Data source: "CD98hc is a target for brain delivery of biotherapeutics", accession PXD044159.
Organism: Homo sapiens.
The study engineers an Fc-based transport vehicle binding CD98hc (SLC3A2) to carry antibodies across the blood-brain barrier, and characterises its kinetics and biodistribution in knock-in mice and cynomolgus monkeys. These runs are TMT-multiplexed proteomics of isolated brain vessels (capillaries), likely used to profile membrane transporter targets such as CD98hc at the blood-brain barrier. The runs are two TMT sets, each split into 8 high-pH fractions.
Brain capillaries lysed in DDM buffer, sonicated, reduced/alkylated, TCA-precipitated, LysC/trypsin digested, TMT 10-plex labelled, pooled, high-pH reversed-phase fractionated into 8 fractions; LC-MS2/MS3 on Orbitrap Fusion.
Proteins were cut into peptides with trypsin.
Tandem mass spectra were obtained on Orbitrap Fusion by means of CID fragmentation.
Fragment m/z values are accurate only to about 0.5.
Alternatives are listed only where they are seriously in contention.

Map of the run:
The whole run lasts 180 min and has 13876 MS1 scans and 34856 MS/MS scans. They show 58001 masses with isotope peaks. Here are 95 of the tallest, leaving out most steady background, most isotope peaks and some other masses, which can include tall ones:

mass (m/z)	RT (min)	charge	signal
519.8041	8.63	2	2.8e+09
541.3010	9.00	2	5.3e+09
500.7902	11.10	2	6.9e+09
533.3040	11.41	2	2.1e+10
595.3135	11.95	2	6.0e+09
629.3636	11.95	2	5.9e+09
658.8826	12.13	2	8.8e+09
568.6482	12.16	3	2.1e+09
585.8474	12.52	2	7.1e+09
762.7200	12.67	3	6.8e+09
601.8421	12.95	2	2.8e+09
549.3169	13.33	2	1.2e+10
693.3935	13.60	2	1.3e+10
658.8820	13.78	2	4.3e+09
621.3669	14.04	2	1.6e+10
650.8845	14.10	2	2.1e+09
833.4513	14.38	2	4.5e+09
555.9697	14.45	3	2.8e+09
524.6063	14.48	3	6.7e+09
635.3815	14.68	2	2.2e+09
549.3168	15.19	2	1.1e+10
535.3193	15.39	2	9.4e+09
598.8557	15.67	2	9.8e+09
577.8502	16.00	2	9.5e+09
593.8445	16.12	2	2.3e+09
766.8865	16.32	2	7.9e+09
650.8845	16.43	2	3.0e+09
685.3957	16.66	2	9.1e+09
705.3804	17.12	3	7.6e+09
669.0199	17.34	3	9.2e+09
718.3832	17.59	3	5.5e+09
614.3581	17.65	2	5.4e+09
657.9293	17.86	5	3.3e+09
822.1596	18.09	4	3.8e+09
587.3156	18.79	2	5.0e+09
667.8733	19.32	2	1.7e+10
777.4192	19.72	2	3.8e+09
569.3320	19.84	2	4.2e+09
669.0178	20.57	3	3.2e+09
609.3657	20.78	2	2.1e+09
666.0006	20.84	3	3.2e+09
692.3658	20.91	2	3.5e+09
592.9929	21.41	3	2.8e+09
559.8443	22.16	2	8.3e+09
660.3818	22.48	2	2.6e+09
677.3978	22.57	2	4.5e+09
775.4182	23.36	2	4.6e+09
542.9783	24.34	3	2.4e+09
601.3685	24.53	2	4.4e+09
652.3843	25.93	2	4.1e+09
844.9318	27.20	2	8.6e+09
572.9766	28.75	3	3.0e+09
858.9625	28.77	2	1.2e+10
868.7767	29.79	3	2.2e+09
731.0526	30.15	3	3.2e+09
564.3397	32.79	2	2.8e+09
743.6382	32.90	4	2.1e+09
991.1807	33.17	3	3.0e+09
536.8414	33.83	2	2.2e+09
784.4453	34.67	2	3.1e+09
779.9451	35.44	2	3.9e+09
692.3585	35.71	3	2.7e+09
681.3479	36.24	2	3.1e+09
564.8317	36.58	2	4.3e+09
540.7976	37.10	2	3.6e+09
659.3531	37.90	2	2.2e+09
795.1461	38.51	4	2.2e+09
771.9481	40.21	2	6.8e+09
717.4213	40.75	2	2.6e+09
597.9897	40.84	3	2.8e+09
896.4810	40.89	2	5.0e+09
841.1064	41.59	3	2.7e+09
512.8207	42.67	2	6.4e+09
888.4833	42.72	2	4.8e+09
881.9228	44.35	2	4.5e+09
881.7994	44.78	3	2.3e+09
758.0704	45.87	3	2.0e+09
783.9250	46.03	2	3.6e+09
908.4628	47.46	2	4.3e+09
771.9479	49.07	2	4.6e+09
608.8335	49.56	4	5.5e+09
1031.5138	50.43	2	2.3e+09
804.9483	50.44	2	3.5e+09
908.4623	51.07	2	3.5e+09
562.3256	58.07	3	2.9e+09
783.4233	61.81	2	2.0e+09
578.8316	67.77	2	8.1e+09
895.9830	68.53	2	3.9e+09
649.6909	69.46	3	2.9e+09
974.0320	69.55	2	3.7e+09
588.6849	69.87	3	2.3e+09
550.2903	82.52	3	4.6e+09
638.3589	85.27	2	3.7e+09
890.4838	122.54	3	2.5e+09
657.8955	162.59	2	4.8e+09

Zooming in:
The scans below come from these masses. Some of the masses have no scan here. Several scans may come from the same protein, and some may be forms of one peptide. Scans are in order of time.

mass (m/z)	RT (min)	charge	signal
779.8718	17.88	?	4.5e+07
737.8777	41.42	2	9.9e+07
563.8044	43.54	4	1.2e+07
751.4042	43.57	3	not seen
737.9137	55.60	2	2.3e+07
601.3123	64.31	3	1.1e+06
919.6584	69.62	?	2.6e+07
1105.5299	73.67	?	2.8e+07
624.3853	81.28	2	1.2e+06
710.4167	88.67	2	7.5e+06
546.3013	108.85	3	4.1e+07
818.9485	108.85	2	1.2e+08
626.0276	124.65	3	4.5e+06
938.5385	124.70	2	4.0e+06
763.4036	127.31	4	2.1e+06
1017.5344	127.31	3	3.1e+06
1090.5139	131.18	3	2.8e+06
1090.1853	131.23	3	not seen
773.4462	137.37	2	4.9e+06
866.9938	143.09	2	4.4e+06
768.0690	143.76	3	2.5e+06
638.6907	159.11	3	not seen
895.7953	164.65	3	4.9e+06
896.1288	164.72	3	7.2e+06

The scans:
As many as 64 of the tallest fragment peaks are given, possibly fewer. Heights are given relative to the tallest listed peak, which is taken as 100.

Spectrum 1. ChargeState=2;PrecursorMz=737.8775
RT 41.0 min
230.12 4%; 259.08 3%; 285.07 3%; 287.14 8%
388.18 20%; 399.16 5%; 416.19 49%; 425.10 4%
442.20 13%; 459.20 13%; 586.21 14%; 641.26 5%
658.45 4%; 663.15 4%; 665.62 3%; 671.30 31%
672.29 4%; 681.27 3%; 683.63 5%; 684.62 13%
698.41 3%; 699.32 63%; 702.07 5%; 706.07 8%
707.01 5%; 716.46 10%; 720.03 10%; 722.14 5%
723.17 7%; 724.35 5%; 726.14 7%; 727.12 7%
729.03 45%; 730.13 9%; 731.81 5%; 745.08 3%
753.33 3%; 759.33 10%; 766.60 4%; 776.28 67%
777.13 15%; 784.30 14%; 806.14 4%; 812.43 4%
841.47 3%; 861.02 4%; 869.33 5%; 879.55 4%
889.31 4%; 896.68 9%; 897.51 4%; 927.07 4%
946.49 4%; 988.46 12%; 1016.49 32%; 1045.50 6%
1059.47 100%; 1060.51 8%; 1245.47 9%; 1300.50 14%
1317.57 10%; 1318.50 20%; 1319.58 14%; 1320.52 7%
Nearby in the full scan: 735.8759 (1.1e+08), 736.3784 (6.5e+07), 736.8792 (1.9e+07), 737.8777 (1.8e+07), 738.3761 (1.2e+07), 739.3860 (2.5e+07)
Interpretation: [TMT6plex]-GEP[Oxidation]GIP[Oxidation]GFP[Oxidation]GNR
Match confidence: 75%
Other candidates: none of these, 25%
Assignments: 1059.47: y10 | 776.28: y7 | 699.32: b5 | 416.19: b2 | 729.03: p-H2O(2+) | 1016.49: b8 | 671.30: a5 | 388.18: a2 | 777.13: y7 isotope | 586.21: b4 | 1300.50: b11 | 442.20: y4-NH3 | 459.20: y4 | 988.46: a8 | 759.33: y7-NH3 | 1060.51: y10 isotope | 287.14: b1 | 869.33: b7 | 399.16: b2-NH3 | 663.15: y6 | 812.43: b6 | 889.31: y8 | 946.49: y9 | 841.47: a7 | 681.27: b5-H2O | 259.08: a1

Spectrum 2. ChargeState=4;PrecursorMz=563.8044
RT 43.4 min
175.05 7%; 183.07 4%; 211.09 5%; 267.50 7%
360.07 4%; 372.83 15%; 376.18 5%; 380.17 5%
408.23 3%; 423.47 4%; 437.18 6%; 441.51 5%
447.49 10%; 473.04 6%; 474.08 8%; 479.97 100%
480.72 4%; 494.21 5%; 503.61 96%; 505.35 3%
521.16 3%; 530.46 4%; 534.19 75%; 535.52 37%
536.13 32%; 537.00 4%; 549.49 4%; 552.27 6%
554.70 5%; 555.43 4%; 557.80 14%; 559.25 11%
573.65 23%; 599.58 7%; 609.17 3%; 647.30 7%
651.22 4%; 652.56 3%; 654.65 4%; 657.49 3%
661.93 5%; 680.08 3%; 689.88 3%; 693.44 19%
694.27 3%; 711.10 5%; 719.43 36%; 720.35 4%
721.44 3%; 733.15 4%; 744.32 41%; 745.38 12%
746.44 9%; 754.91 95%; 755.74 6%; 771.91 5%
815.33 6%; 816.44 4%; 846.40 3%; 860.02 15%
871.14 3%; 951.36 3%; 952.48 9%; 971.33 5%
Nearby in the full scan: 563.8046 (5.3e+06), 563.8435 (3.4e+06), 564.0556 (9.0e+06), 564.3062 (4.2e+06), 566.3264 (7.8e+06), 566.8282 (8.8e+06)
Interpretation: [TMT6plex]-RSESRVPPPSDAPLPFDR
Match confidence: 99%
Assignments: 479.97: b11(3+) | 503.61: b12(3+) | 754.91: b12(2+) | 534.19: y4 | 744.32: y6 | 719.43: b11(2+) | 536.13: b13(3+) | 573.65: b14(3+) | 693.44: b17(3+) | 860.02: b14(2+) | 372.83: y6(2+) | 557.80: y10(2+) | 745.38: y6 isotope | 559.25: p-H2O(4+) | 647.30: y5 | 175.05: y1 | 815.33: y7 | 437.18: y3 | 661.93: b10(2+) | 816.44: y7 isotope

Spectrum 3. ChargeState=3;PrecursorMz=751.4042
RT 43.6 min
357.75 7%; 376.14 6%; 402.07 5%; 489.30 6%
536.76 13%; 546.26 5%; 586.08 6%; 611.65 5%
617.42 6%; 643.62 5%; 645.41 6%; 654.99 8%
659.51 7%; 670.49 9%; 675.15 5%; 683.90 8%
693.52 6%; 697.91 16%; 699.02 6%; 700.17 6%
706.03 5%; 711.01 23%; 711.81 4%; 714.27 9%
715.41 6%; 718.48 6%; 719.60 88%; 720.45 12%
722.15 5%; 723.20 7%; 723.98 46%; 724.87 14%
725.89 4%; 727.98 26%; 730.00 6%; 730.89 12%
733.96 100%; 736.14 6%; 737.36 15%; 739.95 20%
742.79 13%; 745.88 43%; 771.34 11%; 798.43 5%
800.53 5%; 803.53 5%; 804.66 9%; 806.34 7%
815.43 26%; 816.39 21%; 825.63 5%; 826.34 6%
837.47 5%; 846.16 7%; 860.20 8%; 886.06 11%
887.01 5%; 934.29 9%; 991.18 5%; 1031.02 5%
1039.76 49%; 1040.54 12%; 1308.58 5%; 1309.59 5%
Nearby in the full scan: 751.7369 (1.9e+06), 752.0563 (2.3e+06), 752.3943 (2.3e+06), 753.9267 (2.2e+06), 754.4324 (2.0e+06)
Same neutral mass as scan 2, in a different charge state and at about the same time. Recurring here: that scan's b11(2+), b14(2+) and y7.
Interpretation: [TMT6plex]-RSESRVPPPSDAPLPFDR
Match confidence: 90%
Assignments: 719.60: b11(2+) | 1039.76: b17(2+) | 815.43: y7 | 934.29: y17(2+) | 654.99: y12(2+) | 860.20: b14(2+) | 798.43: y7-NH3 | 1308.58: y12 | 1309.59: y12 isotope | 803.53: b13(2+)

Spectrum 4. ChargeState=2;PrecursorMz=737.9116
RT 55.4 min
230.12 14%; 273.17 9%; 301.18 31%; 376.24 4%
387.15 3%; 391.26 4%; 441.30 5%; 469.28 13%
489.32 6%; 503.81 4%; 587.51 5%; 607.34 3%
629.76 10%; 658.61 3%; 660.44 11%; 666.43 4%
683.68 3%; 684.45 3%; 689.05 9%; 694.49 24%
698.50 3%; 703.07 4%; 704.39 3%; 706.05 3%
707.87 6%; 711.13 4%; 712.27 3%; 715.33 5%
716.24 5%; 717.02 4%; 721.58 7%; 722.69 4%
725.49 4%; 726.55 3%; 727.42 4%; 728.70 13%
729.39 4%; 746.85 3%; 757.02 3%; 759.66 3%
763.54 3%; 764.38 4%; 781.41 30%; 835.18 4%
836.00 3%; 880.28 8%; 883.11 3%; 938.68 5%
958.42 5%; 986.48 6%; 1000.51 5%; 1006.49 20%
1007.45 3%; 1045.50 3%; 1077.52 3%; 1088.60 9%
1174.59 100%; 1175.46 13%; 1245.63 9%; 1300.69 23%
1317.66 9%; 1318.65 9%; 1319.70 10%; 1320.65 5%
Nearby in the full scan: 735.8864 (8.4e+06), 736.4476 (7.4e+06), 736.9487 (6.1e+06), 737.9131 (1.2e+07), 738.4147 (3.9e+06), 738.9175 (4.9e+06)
Interpretation: [TMT6plex]-APAPQPPSLPDR
Match confidence: 99%
Assignments: 1174.59: y11 | 301.18: b1 | 781.41: y7 | 694.49: b5 | 1300.69: b11 | 1006.49: y9 | 1175.46: y11 isotope | 728.70: p-H2O(2+) | 469.28: b3 | 1088.60: b9 | 273.17: a1 | 958.42: b8-NH3 | 441.30: a3 | 503.81: y9(2+) | 764.38: y7-NH3 | 391.26: y7(2+) | 387.15: y3 | 1007.45: y9 isotope | 684.45: y6 | 1077.52: y10

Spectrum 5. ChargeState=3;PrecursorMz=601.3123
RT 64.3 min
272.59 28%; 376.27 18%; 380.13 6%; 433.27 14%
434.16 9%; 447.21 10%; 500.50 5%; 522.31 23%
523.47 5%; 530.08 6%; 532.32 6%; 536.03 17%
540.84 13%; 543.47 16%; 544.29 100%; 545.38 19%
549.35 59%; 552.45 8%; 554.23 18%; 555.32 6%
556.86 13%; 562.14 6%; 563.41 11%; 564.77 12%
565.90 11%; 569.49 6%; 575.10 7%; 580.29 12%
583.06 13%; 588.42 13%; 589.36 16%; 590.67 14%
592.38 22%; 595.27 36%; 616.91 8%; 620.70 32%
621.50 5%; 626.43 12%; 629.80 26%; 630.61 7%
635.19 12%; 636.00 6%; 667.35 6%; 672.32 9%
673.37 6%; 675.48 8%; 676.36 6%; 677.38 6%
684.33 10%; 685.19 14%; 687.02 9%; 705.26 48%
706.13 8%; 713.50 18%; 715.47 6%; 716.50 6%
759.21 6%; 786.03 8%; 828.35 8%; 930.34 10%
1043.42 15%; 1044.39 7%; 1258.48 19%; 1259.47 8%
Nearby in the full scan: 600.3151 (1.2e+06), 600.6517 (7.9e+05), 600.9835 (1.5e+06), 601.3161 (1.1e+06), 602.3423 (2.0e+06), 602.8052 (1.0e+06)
Interpretation: MADC[Carbamidomethyl]GGLPQISQPAK[TMT6plex]
Match confidence: 99%
Assignments: 544.29: y3 | 549.35: y8(2+) | 705.26: b7 | 595.27: p-H2O(3+) | 620.70: b12-H2O(2+) | 272.59: y3(2+) | 629.80: b12(2+) | 522.31: b10(2+) | 1258.48: b12 | 545.38: y3 isotope | 376.27: y1 | 1043.42: b10 | 556.86: b11-H2O(2+) | 447.21: y2 | 930.34: b9 | 672.32: y4 | 706.13: b7 isotope | 1259.47: b12 isotope | 1044.39: b10 isotope | 380.13: y5(2+)

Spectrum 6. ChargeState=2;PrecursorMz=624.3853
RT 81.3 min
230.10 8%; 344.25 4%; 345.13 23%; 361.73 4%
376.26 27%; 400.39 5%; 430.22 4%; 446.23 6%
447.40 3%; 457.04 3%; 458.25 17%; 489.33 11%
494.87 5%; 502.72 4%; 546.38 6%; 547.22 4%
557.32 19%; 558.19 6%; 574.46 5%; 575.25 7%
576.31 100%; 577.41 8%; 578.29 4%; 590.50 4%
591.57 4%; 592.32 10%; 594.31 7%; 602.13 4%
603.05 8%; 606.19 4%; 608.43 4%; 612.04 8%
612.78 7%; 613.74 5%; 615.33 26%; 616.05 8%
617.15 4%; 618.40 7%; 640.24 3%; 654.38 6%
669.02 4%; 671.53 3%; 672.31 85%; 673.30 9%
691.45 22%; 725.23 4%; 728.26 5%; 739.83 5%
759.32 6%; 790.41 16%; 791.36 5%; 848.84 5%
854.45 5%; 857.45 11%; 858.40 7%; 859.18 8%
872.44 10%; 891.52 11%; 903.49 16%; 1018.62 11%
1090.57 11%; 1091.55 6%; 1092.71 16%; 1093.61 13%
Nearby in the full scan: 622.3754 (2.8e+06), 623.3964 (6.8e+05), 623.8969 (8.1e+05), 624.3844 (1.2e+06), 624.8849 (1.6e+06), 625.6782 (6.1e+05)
Interpretation: [TMT6plex]-DIVDSIK[TMT6plex]
Match confidence: 50%
Other candidates: [TMT6plex]-DLVDSLK[TMT6plex], 50%
The sequence fits with Ile and with Leu.
Assignments (first sequence): 576.31: y3 | 672.31: b4 | 376.26: y1 | 615.33: p-H2O(2+) | 345.13: b1 | 691.45: y4 | 557.32: b3 | 458.25: b2 | 790.41: y5 | 903.49: y6 | 489.33: y2 | 872.44: b6 | 673.30: b4 isotope | 577.41: y3 isotope | 558.19: b3 isotope | 759.32: b5 | 654.38: b4-H2O | 854.45: b6-H2O | 791.36: y5 isotope | 430.22: a2

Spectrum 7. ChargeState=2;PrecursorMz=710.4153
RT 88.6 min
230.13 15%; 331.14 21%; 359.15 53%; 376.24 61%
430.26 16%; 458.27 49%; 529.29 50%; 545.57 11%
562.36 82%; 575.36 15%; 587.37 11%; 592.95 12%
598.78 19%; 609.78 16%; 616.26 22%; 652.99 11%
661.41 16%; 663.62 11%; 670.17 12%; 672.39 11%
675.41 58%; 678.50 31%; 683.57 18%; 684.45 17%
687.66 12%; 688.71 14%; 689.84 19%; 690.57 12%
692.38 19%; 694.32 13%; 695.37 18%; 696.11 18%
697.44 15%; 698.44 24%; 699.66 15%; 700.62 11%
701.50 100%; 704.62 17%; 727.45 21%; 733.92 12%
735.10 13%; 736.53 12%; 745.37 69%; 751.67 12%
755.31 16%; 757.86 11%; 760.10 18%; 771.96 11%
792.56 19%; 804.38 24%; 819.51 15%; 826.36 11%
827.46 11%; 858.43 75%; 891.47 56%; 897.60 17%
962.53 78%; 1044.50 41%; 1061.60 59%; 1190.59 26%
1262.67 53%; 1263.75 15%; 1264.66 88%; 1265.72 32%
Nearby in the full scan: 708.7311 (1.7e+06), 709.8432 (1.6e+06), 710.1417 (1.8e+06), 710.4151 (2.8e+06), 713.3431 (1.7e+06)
Interpretation: [TMT6plex]-EVASEIWK[TMT6plex]
Match confidence: 99%
Assignments: 701.50: p-H2O(2+) | 562.36: y2 | 962.53: y6 | 858.43: b6 | 745.37: b5 | 376.24: y1 | 1061.60: y7 | 675.41: y3 | 891.47: y5 | 359.15: b1 | 529.29: b3 | 458.27: b2 | 1044.50: b7 | 804.38: y4 | 616.26: b4 | 727.45: b5-H2O | 331.14: a1 | 430.26: a2

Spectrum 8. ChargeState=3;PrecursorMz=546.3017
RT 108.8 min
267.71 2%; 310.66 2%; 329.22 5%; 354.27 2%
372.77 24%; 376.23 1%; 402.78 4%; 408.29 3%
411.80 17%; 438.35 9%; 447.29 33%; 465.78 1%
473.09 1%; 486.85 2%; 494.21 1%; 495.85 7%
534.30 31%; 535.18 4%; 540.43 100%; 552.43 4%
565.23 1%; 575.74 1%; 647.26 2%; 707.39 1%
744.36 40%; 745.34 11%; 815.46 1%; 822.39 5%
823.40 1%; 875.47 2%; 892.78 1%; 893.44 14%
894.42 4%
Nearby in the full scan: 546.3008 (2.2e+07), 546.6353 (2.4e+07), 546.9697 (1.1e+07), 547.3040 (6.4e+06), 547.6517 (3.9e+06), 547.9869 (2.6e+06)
Relative to scan 2, the neutral mass is about 615.31 Da lighter. The peaks in common include that scan's y4, y6 and y6(2+). Shifted by that mass, divided by the ion's charge: scan 2's b11(2+) to 411.80 (b6(2+) here), b12(2+) to 447.29 (b7(2+) here), b14(2+) to 552.43 (b9(2+) here).
Interpretation: [TMT6plex]-VPPPSDAPLPFDR
Match confidence: 99%
Assignments: 540.43: p-H2O(3+) | 744.36: y6 | 447.29: b7(2+) | 534.30: y4 | 372.77: y6(2+) | 411.80: b6(2+) | 893.44: b7 | 745.34: y6 isotope | 438.35: b7-H2O(2+) | 495.85: b8(2+) | 822.39: b6 | 329.22: b1 | 552.43: b9(2+) | 894.42: b7 isotope | 402.78: b6-H2O(2+) | 535.18: y4 isotope | 823.40: b6 isotope

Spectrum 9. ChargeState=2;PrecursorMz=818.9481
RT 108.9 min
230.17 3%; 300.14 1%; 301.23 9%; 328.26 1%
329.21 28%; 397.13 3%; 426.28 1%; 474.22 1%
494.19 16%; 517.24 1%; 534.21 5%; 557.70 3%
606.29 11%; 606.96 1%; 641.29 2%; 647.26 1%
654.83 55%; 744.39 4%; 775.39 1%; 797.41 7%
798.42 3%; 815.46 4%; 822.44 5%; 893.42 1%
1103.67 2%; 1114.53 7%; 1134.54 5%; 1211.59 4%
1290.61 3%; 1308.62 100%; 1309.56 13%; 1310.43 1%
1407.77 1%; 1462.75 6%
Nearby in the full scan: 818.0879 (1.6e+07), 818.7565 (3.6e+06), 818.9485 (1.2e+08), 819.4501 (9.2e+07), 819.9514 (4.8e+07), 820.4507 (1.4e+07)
Same neutral mass as scan 8, at another charge and at about the same time. Recurring here: scan 8's b1, b6, b7, y4 and y6.
Interpretation: [TMT6plex]-VPPPSDAPLPFDR
Match confidence: 99%
Assignments: 1308.62: y12 | 654.83: y12(2+) | 329.21: b1 | 1309.56: y12 isotope | 606.29: y11(2+) | 301.23: a1 | 1114.53: y10 | 797.41: y7-H2O | 1462.75: b12 | 822.44: b6 | 534.21: y4 | 1211.59: y11 | 815.46: y7 | 744.39: y6 | 557.70: y10(2+) | 1290.61: y12-H2O | 1103.67: b9 | 647.26: y5 | 893.42: b7 | 517.24: y4-NH3 | 426.28: b2

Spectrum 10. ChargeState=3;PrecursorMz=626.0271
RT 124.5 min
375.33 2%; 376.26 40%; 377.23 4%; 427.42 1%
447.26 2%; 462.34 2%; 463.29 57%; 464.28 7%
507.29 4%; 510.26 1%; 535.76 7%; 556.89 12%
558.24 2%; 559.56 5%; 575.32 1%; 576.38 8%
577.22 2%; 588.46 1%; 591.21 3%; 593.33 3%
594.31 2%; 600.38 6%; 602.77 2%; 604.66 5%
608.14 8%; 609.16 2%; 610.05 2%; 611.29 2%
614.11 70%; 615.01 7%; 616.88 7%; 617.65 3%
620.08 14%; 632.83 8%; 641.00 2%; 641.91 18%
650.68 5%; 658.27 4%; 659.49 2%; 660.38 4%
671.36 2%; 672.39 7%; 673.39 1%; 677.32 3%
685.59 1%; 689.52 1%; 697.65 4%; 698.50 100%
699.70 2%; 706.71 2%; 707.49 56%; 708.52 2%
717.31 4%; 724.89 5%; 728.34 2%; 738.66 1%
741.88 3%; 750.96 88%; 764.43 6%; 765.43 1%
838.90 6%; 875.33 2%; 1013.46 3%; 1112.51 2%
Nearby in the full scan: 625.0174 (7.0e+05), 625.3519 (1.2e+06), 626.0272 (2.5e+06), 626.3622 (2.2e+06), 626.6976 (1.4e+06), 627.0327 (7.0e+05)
Interpretation: [TMT6plex]-DTLLPDEVSTLSK[TMT6plex]
Match confidence: 99%
Assignments: 698.50: b11-H2O(2+) | 750.96: b12(2+) | 463.29: y2 | 707.49: b11(2+) | 376.26: y1 | 641.91: b10-H2O(2+) | 620.08: p-H2O(3+) | 556.89: b8(2+) | 576.38: y3 | 672.39: b4 | 464.28: y2 isotope | 600.38: b9(2+) | 764.43: y5 | 377.23: y1 isotope | 660.38: y4-NH3 | 507.29: b7(2+) | 1013.46: b7 | 741.88: b12-H2O(2+) | 677.32: y4 | 577.22: y3 isotope | 673.39: b4 isotope | 765.43: y5 isotope

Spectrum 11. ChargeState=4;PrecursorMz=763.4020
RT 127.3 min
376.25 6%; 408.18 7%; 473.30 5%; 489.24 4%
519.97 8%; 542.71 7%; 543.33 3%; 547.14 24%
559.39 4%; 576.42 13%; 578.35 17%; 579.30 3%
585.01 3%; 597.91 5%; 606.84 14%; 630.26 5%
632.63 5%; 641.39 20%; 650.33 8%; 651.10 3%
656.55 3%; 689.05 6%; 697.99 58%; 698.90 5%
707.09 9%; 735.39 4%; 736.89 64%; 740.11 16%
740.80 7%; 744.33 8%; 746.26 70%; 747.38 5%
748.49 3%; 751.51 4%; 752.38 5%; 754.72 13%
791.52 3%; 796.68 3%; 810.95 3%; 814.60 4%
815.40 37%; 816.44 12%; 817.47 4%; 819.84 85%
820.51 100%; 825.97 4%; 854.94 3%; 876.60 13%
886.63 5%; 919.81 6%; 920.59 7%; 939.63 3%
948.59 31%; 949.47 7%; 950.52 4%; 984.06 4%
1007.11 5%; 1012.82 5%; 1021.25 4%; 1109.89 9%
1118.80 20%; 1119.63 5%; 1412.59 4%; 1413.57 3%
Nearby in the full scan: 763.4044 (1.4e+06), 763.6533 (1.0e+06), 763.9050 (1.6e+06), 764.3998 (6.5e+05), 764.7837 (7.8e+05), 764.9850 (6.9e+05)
Interpretation: [TMT6plex]-SEIANAPDGAGSLPC[Carbamidomethyl]TELPHDLSLK[TMT6plex]
Match confidence: 99%
Assignments: 819.84: y12(2+) | 746.26: y19(3+) or b14-H2O(2+) | 697.99: b13-H2O(2+) | 815.40: b6 | 948.59: y15(2+) | 547.14: y12(3+) | 1118.80: y19(2+) | 578.35: b10(2+) | 740.11: y19-H2O(3+) | 606.84: b11(2+) | 876.60: y13(2+) | 576.42: y3 | 816.44: b6 isotope | 707.09: b13(2+) | 1109.89: y19-H2O(2+) or y19-NH3(2+) | 519.97: y7(2+) | 650.33: b12(2+) | 744.33: b5 | 376.25: y1 | 1007.11: b18(2+) | 630.26: b4 | 1412.59: b13 | 984.06: y16(2+) | 489.24: y2 | 1413.57: b13 isotope

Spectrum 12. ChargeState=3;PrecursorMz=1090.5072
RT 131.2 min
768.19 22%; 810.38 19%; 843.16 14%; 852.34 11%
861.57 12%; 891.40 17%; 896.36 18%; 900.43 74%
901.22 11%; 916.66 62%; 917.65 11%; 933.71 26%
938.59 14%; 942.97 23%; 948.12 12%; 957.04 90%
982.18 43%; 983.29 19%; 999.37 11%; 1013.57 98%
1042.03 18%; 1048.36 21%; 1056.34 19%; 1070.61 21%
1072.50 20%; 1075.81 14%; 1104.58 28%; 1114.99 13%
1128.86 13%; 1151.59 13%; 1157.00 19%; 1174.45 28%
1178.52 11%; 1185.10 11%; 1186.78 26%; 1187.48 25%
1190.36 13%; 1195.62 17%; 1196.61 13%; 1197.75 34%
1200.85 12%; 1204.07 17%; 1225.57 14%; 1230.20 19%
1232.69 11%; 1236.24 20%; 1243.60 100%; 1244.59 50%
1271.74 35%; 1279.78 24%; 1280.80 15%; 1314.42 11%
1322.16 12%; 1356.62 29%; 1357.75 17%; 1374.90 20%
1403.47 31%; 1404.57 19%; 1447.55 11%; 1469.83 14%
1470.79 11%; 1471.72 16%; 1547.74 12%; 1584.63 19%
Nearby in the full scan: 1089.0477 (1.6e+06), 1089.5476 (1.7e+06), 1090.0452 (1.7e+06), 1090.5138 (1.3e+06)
Interpretation: [TMT6plex]-VEC[Carbamidomethyl]YDYDNDGSHDLIGTFQTTMTK[TMT6plex] isolated at M+1
Match confidence: 75%
Other candidates: [TMT6plex]-VEC[Carbamidomethyl]YDYDN[Deamidated]DGSHDLIGTFQTTMTK[TMT6plex], 5%; none of these, 20%
The 1 Da shift has two readings: isotope or deamidation.
Assignments (first sequence): 1243.60: y9 | 1013.57: b15(2+) | 957.04: b14(2+) | 900.43: b13(2+) | 1271.74: b20-H2O(2+) | 1403.47: b9 | 1356.62: y10 | 1174.45: b7 | 933.71: y15(2+) | 1187.48: y19(2+) | 1157.00: b18-H2O(2+) | 1230.20: b19(2+) | 810.38: y5 | 1404.57: b9 isotope | 1042.03: b16(2+) | 896.36: b5 | 1357.75: y10 isotope | 891.40: b13-H2O(2+) | 1225.57: y9-H2O | 938.59: y6 | 1469.83: y11 | 861.57: y13(2+) | 1322.16: b21-H2O(2+) | 1447.55: b23(2+)

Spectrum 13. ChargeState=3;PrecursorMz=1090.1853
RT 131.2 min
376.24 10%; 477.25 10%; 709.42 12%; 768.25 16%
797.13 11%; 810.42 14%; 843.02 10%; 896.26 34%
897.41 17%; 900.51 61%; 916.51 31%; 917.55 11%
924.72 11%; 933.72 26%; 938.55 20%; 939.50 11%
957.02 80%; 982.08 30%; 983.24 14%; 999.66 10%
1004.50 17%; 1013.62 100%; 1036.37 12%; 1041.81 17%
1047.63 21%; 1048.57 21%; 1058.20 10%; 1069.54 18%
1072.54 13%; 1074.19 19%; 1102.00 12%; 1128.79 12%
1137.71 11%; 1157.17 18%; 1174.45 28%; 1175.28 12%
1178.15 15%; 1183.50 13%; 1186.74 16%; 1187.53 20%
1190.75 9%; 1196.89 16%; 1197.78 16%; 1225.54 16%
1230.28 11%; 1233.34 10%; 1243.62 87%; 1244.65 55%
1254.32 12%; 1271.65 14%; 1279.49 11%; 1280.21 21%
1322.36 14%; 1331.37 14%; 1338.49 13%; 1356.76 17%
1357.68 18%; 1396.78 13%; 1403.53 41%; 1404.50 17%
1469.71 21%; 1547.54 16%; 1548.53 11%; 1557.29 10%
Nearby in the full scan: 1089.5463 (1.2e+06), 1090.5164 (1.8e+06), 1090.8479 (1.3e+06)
Interpretation: [TMT6plex]-VEC[Carbamidomethyl]YDYDNDGSHDLIGTFQTTMTK[TMT6plex]
Match confidence: 90%
Assignments: 1013.62: b15(2+) | 1243.62: y9 | 957.02: b14(2+) | 900.51: b13(2+) | 1403.53: b9 | 896.26: b5 | 1174.45: b7 | 933.72: y15(2+) | 1469.71: y11 | 1187.53: y19(2+) | 938.55: y6 | 1357.68: y10 isotope | 1157.17: b18-H2O(2+) | 897.41: b5 isotope | 1356.76: y10 | 1404.50: b9 isotope | 1004.50: b15-H2O(2+) | 1041.81: b16(2+) | 1186.74: y8 | 1225.54: y9-H2O | 1547.54: b11 | 810.42: y5 | 1331.37: b21(2+) | 1271.65: b20-H2O(2+) or b8-NH3 | 1396.78: b22(2+) | 1175.28: b7 isotope | 709.42: y4 | 1230.28: b19(2+) | 1548.53: b11 isotope | 939.50: y6 isotope | 376.24: y1 | 843.02: b12(2+) | 477.25: y2

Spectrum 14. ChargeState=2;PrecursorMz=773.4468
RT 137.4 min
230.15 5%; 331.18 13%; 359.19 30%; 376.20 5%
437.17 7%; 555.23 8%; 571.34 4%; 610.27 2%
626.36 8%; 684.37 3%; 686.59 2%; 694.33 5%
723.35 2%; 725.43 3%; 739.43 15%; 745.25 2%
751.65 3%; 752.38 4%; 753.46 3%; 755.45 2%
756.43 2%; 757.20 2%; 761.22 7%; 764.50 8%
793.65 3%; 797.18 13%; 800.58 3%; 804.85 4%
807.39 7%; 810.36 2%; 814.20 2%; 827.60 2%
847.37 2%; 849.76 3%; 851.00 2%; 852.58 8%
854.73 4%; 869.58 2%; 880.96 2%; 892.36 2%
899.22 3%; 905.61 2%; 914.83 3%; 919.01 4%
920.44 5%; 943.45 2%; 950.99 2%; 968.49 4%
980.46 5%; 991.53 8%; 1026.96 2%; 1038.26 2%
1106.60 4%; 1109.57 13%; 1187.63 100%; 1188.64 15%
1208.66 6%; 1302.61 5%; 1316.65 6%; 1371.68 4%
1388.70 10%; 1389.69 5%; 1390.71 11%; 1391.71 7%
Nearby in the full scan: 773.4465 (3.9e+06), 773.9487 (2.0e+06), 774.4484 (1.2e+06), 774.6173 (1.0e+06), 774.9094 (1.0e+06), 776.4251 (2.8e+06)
Interpretation: [TMT6plex]-EPVALLQEVYR
Match confidence: 99%
Assignments: 1187.63: y10 | 359.19: b1 | 739.43: b5 | 1188.64: y10 isotope | 331.18: a1 | 1109.57: b8 | 764.50: p-H2O(2+) | 852.58: b6 | 991.53: y8 | 626.36: b4 | 555.23: b3 | 437.17: y3 | 807.39: y6 | 1208.66: b9 | 694.33: y5 | 920.44: y7 | 980.46: b7 | 1371.68: b10

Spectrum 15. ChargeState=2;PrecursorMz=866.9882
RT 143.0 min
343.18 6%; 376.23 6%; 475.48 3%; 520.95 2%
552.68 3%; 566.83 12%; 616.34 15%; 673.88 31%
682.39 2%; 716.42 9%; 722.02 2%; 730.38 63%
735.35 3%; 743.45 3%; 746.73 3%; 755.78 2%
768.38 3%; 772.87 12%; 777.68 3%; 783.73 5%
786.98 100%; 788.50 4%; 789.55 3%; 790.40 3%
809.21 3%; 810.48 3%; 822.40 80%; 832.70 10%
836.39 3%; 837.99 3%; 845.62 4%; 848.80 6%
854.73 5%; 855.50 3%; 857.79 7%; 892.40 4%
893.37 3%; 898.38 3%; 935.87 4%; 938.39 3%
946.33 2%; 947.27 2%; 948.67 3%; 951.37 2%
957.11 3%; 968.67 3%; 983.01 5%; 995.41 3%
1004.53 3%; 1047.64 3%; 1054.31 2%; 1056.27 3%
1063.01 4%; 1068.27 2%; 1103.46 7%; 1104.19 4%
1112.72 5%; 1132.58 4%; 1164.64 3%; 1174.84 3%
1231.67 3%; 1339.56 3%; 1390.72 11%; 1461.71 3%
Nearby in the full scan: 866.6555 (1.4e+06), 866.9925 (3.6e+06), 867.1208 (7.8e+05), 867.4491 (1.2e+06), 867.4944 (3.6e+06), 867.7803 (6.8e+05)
Interpretation: unidentified

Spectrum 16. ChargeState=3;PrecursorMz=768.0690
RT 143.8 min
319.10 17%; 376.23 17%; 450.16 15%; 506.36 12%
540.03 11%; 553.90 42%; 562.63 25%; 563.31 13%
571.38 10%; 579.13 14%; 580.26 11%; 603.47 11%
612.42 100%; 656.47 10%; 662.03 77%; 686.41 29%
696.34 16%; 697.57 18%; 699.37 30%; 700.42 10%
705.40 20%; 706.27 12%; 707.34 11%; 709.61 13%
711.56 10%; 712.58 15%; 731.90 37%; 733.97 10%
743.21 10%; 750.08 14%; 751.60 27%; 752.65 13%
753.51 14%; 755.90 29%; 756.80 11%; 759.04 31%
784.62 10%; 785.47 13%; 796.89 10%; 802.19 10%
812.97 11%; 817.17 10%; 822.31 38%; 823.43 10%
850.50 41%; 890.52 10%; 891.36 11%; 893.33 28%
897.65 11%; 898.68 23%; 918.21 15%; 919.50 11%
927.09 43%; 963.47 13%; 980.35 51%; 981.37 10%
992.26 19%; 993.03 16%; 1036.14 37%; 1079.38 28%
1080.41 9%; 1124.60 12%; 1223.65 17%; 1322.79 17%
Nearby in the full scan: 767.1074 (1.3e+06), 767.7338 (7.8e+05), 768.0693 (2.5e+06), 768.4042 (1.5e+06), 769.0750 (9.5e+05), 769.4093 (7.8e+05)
Interpretation: [TMT6plex]-IDIQPNTLVVSADQEMSGR
Match confidence: 99%
Assignments: 612.42: b9(2+) | 662.03: b10(2+) | 980.35: y9 | 927.09: b15(2+) | 822.31: y7 | 1036.14: b17(2+) | 731.90: b12-H2O(2+) | 699.37: b4 | 1079.38: y10 | 893.33: y8 | 705.40: b11(2+) | 1322.79: b10 | 319.10: y3 | 1223.65: b9 | 450.16: y4 | 579.13: y5 | 1124.60: b8 | 603.47: b9-H2O(2+) | 571.38: b3 | 823.43: y7 isotope | 700.42: b4 isotope | 981.37: y9 isotope | 1080.41: y10 isotope

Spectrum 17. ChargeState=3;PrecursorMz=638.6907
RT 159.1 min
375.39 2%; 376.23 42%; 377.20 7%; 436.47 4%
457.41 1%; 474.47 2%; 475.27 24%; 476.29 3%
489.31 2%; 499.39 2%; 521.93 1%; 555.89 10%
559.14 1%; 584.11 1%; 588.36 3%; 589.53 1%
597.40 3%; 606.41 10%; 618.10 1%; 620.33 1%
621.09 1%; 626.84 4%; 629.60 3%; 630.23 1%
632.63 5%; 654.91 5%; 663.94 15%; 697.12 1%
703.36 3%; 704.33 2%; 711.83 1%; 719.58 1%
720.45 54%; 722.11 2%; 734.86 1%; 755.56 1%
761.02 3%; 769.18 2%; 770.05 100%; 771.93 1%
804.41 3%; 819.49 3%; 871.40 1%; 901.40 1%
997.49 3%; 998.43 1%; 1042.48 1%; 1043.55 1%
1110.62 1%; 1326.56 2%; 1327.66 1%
Interpretation: [TMT6plex]-EAEYFQLTDLVK[TMT6plex]
Match confidence: 99%
Assignments: 770.05: b11(2+) | 720.45: b10(2+) | 376.23: y1 | 475.27: y2 | 663.94: b9(2+) | 555.89: b7(2+) | 606.41: b8(2+) | 377.20: y1 isotope | 632.63: p-H2O(3+) | 654.91: b9-H2O(2+) | 476.29: y2 isotope | 588.36: y3 | 804.41: y5 | 703.36: y4 | 997.49: b6 | 761.02: b11-H2O(2+) | 1326.56: b9 | 499.39: b6(2+) | 1327.66: b9 isotope | 998.43: b6 isotope | 589.53: y3 isotope

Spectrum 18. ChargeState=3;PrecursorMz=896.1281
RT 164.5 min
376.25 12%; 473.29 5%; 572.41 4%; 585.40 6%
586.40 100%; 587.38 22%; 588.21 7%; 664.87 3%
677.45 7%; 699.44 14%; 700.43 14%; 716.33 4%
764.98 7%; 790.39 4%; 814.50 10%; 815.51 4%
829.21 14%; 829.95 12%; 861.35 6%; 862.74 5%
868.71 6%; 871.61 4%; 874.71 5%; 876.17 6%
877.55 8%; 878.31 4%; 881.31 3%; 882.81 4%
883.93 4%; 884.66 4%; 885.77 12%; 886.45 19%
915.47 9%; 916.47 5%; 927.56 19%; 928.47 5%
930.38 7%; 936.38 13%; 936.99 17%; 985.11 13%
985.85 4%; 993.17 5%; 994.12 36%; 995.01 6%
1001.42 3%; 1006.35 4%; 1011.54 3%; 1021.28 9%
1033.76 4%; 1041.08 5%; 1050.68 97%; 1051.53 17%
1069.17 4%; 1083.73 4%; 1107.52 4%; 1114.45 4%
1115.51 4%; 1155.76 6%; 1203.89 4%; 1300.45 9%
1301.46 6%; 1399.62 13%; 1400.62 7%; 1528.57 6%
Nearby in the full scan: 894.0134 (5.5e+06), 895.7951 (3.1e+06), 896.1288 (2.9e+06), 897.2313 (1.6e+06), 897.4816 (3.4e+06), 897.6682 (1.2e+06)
Interpretation: [TMT6plex]-MVQQC[Carbamidomethyl]C[Carbamidomethyl]TYVEEITDLPIK[TMT6plex] isolated at M+1
Match confidence: 90%
Assignments: 586.40: y3 | 1050.68: b15(2+) | 994.12: b14(2+) | 587.38: y3 isotope | 927.56: b13-H2O(2+) | 829.21: b11(2+) | 699.44: y4 | 985.11: b14-H2O(2+) | 1399.62: b9 | 936.38: b13(2+) | 376.25: y1 | 885.77: b12(2+) | 814.50: y5 | 915.47: y6 | 1300.45: b8 | 764.98: b10(2+) | 1400.62: b9 isotope | 1155.76: b17(2+) | 1528.57: b10 | 1301.46: b8 isotope | 916.47: y6 isotope | 815.51: y5 isotope | 716.33: b4

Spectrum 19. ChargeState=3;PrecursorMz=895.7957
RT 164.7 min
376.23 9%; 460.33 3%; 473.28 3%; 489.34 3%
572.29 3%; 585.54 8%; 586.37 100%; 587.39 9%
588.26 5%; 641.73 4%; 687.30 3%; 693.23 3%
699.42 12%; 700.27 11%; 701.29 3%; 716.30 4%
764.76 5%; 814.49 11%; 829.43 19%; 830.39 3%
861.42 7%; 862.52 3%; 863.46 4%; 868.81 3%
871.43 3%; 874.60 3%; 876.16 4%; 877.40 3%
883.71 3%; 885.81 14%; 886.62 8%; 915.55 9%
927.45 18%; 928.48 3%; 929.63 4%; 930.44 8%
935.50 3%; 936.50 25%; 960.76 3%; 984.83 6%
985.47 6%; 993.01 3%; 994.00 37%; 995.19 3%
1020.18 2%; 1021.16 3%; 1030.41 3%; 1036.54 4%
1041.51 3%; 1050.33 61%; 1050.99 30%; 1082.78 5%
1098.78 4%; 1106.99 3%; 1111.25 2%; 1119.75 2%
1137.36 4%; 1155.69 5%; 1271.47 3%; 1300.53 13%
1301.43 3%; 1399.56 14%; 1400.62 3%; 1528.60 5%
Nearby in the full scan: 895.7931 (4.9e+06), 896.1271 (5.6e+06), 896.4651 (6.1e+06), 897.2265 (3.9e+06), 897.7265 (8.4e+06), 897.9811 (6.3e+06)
Interpretation: [TMT6plex]-MVQQC[Carbamidomethyl]C[Carbamidomethyl]TYVEEITDLPIK[TMT6plex]
Match confidence: 99%
Assignments: 586.37: y3 | 1050.33: b15(2+) | 994.00: b14(2+) | 936.50: b13(2+) | 829.43: b11(2+) | 927.45: b13-H2O(2+) | 1399.56: b9 | 885.81: b12(2+) | 1300.53: b8 | 699.42: y4 | 814.49: y5 | 587.39: y3 isotope | 915.55: y6 | 376.23: y1 | 1528.60: b10 | 764.76: b10(2+) | 1155.69: b17(2+) | 1137.36: b7 | 716.30: b4 | 1036.54: b6 | 1400.62: b9 isotope | 460.33: b2 | 1301.43: b8 isotope | 489.34: y2

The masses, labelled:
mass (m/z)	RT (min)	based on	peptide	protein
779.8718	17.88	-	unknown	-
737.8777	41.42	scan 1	[TMT6plex]-GEP[Oxidation]GIP[Oxidation]GFP[Oxidation]GNR (uncertain)	COL21A1, if the peptide is right
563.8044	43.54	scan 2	[TMT6plex]-RSESRVPPPSDAPLPFDR	C1QTNF5
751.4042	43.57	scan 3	[TMT6plex]-RSESRVPPPSDAPLPFDR	C1QTNF5
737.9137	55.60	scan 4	[TMT6plex]-APAPQPPSLPDR	SYNPO
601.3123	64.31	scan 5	MADC[Carbamidomethyl]GGLPQISQPAK[TMT6plex]	NDRG1
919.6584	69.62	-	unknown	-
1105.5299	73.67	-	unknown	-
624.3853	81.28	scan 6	[TMT6plex]-DIVDSIK[TMT6plex] (I or L uncertain)	RTN4 (or a close relative)
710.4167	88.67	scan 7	[TMT6plex]-EVASEIWK[TMT6plex]	NCAM2
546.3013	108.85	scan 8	[TMT6plex]-VPPPSDAPLPFDR	C1QTNF5
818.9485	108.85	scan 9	[TMT6plex]-VPPPSDAPLPFDR	C1QTNF5
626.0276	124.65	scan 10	[TMT6plex]-DTLLPDEVSTLSK[TMT6plex]	RTN4
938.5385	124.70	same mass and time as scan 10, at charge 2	[TMT6plex]-DTLLPDEVSTLSK[TMT6plex]	RTN4
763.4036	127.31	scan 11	[TMT6plex]-SEIANAPDGAGSLPC[Carbamidomethyl]TELPHDLSLK[TMT6plex]	RTN4
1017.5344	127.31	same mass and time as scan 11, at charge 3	[TMT6plex]-SEIANAPDGAGSLPC[Carbamidomethyl]TELPHDLSLK[TMT6plex]	RTN4
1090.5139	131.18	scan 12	[TMT6plex]-VEC[Carbamidomethyl]YDYDNDGSHDLIGTFQTTMTK[TMT6plex] isolated at M+1 (uncertain)	CPNE3, if the peptide is right
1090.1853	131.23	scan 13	[TMT6plex]-VEC[Carbamidomethyl]YDYDNDGSHDLIGTFQTTMTK[TMT6plex]	CPNE3
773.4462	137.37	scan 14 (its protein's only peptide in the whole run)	[TMT6plex]-EPVALLQEVYR	ADGRL4 (rests on one peptide)
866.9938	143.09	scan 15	unknown	-
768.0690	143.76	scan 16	[TMT6plex]-IDIQPNTLVVSADQEMSGR	SYNPO
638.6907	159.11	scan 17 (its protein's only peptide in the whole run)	[TMT6plex]-EAEYFQLTDLVK[TMT6plex]	KCTD8 (rests on one peptide)
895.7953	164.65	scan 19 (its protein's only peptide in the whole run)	[TMT6plex]-MVQQC[Carbamidomethyl]C[Carbamidomethyl]TYVEEITDLPIK[TMT6plex]	PSMD12 (rests on one peptide)
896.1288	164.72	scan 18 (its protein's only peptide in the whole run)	[TMT6plex]-MVQQC[Carbamidomethyl]C[Carbamidomethyl]TYVEEITDLPIK[TMT6plex] isolated at M+1	PSMD12 (rests on one peptide)

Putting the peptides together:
- Scans 2, 3, 8 and 9: 2 peptides of Complement C1q tumor necrosis factor-related protein 5 (C1QTNF5, Q9BXJ0). These scans cover residues 110-127 of its 243 residues.
- Scans 4 and 16: 2 peptides of Synaptopodin (SYNPO, Q8N3V7). These scans cover residues 438-456 and 513-524 of its 929 residues.
- Scans 6, 10 and 11: 3 peptides of Reticulon-4 (RTN4, Q9NQC3). These scans cover residues 812-824, 898-922 and 1114-1120 of its 1192 residues. 1 of the peptides could also come from a close relative.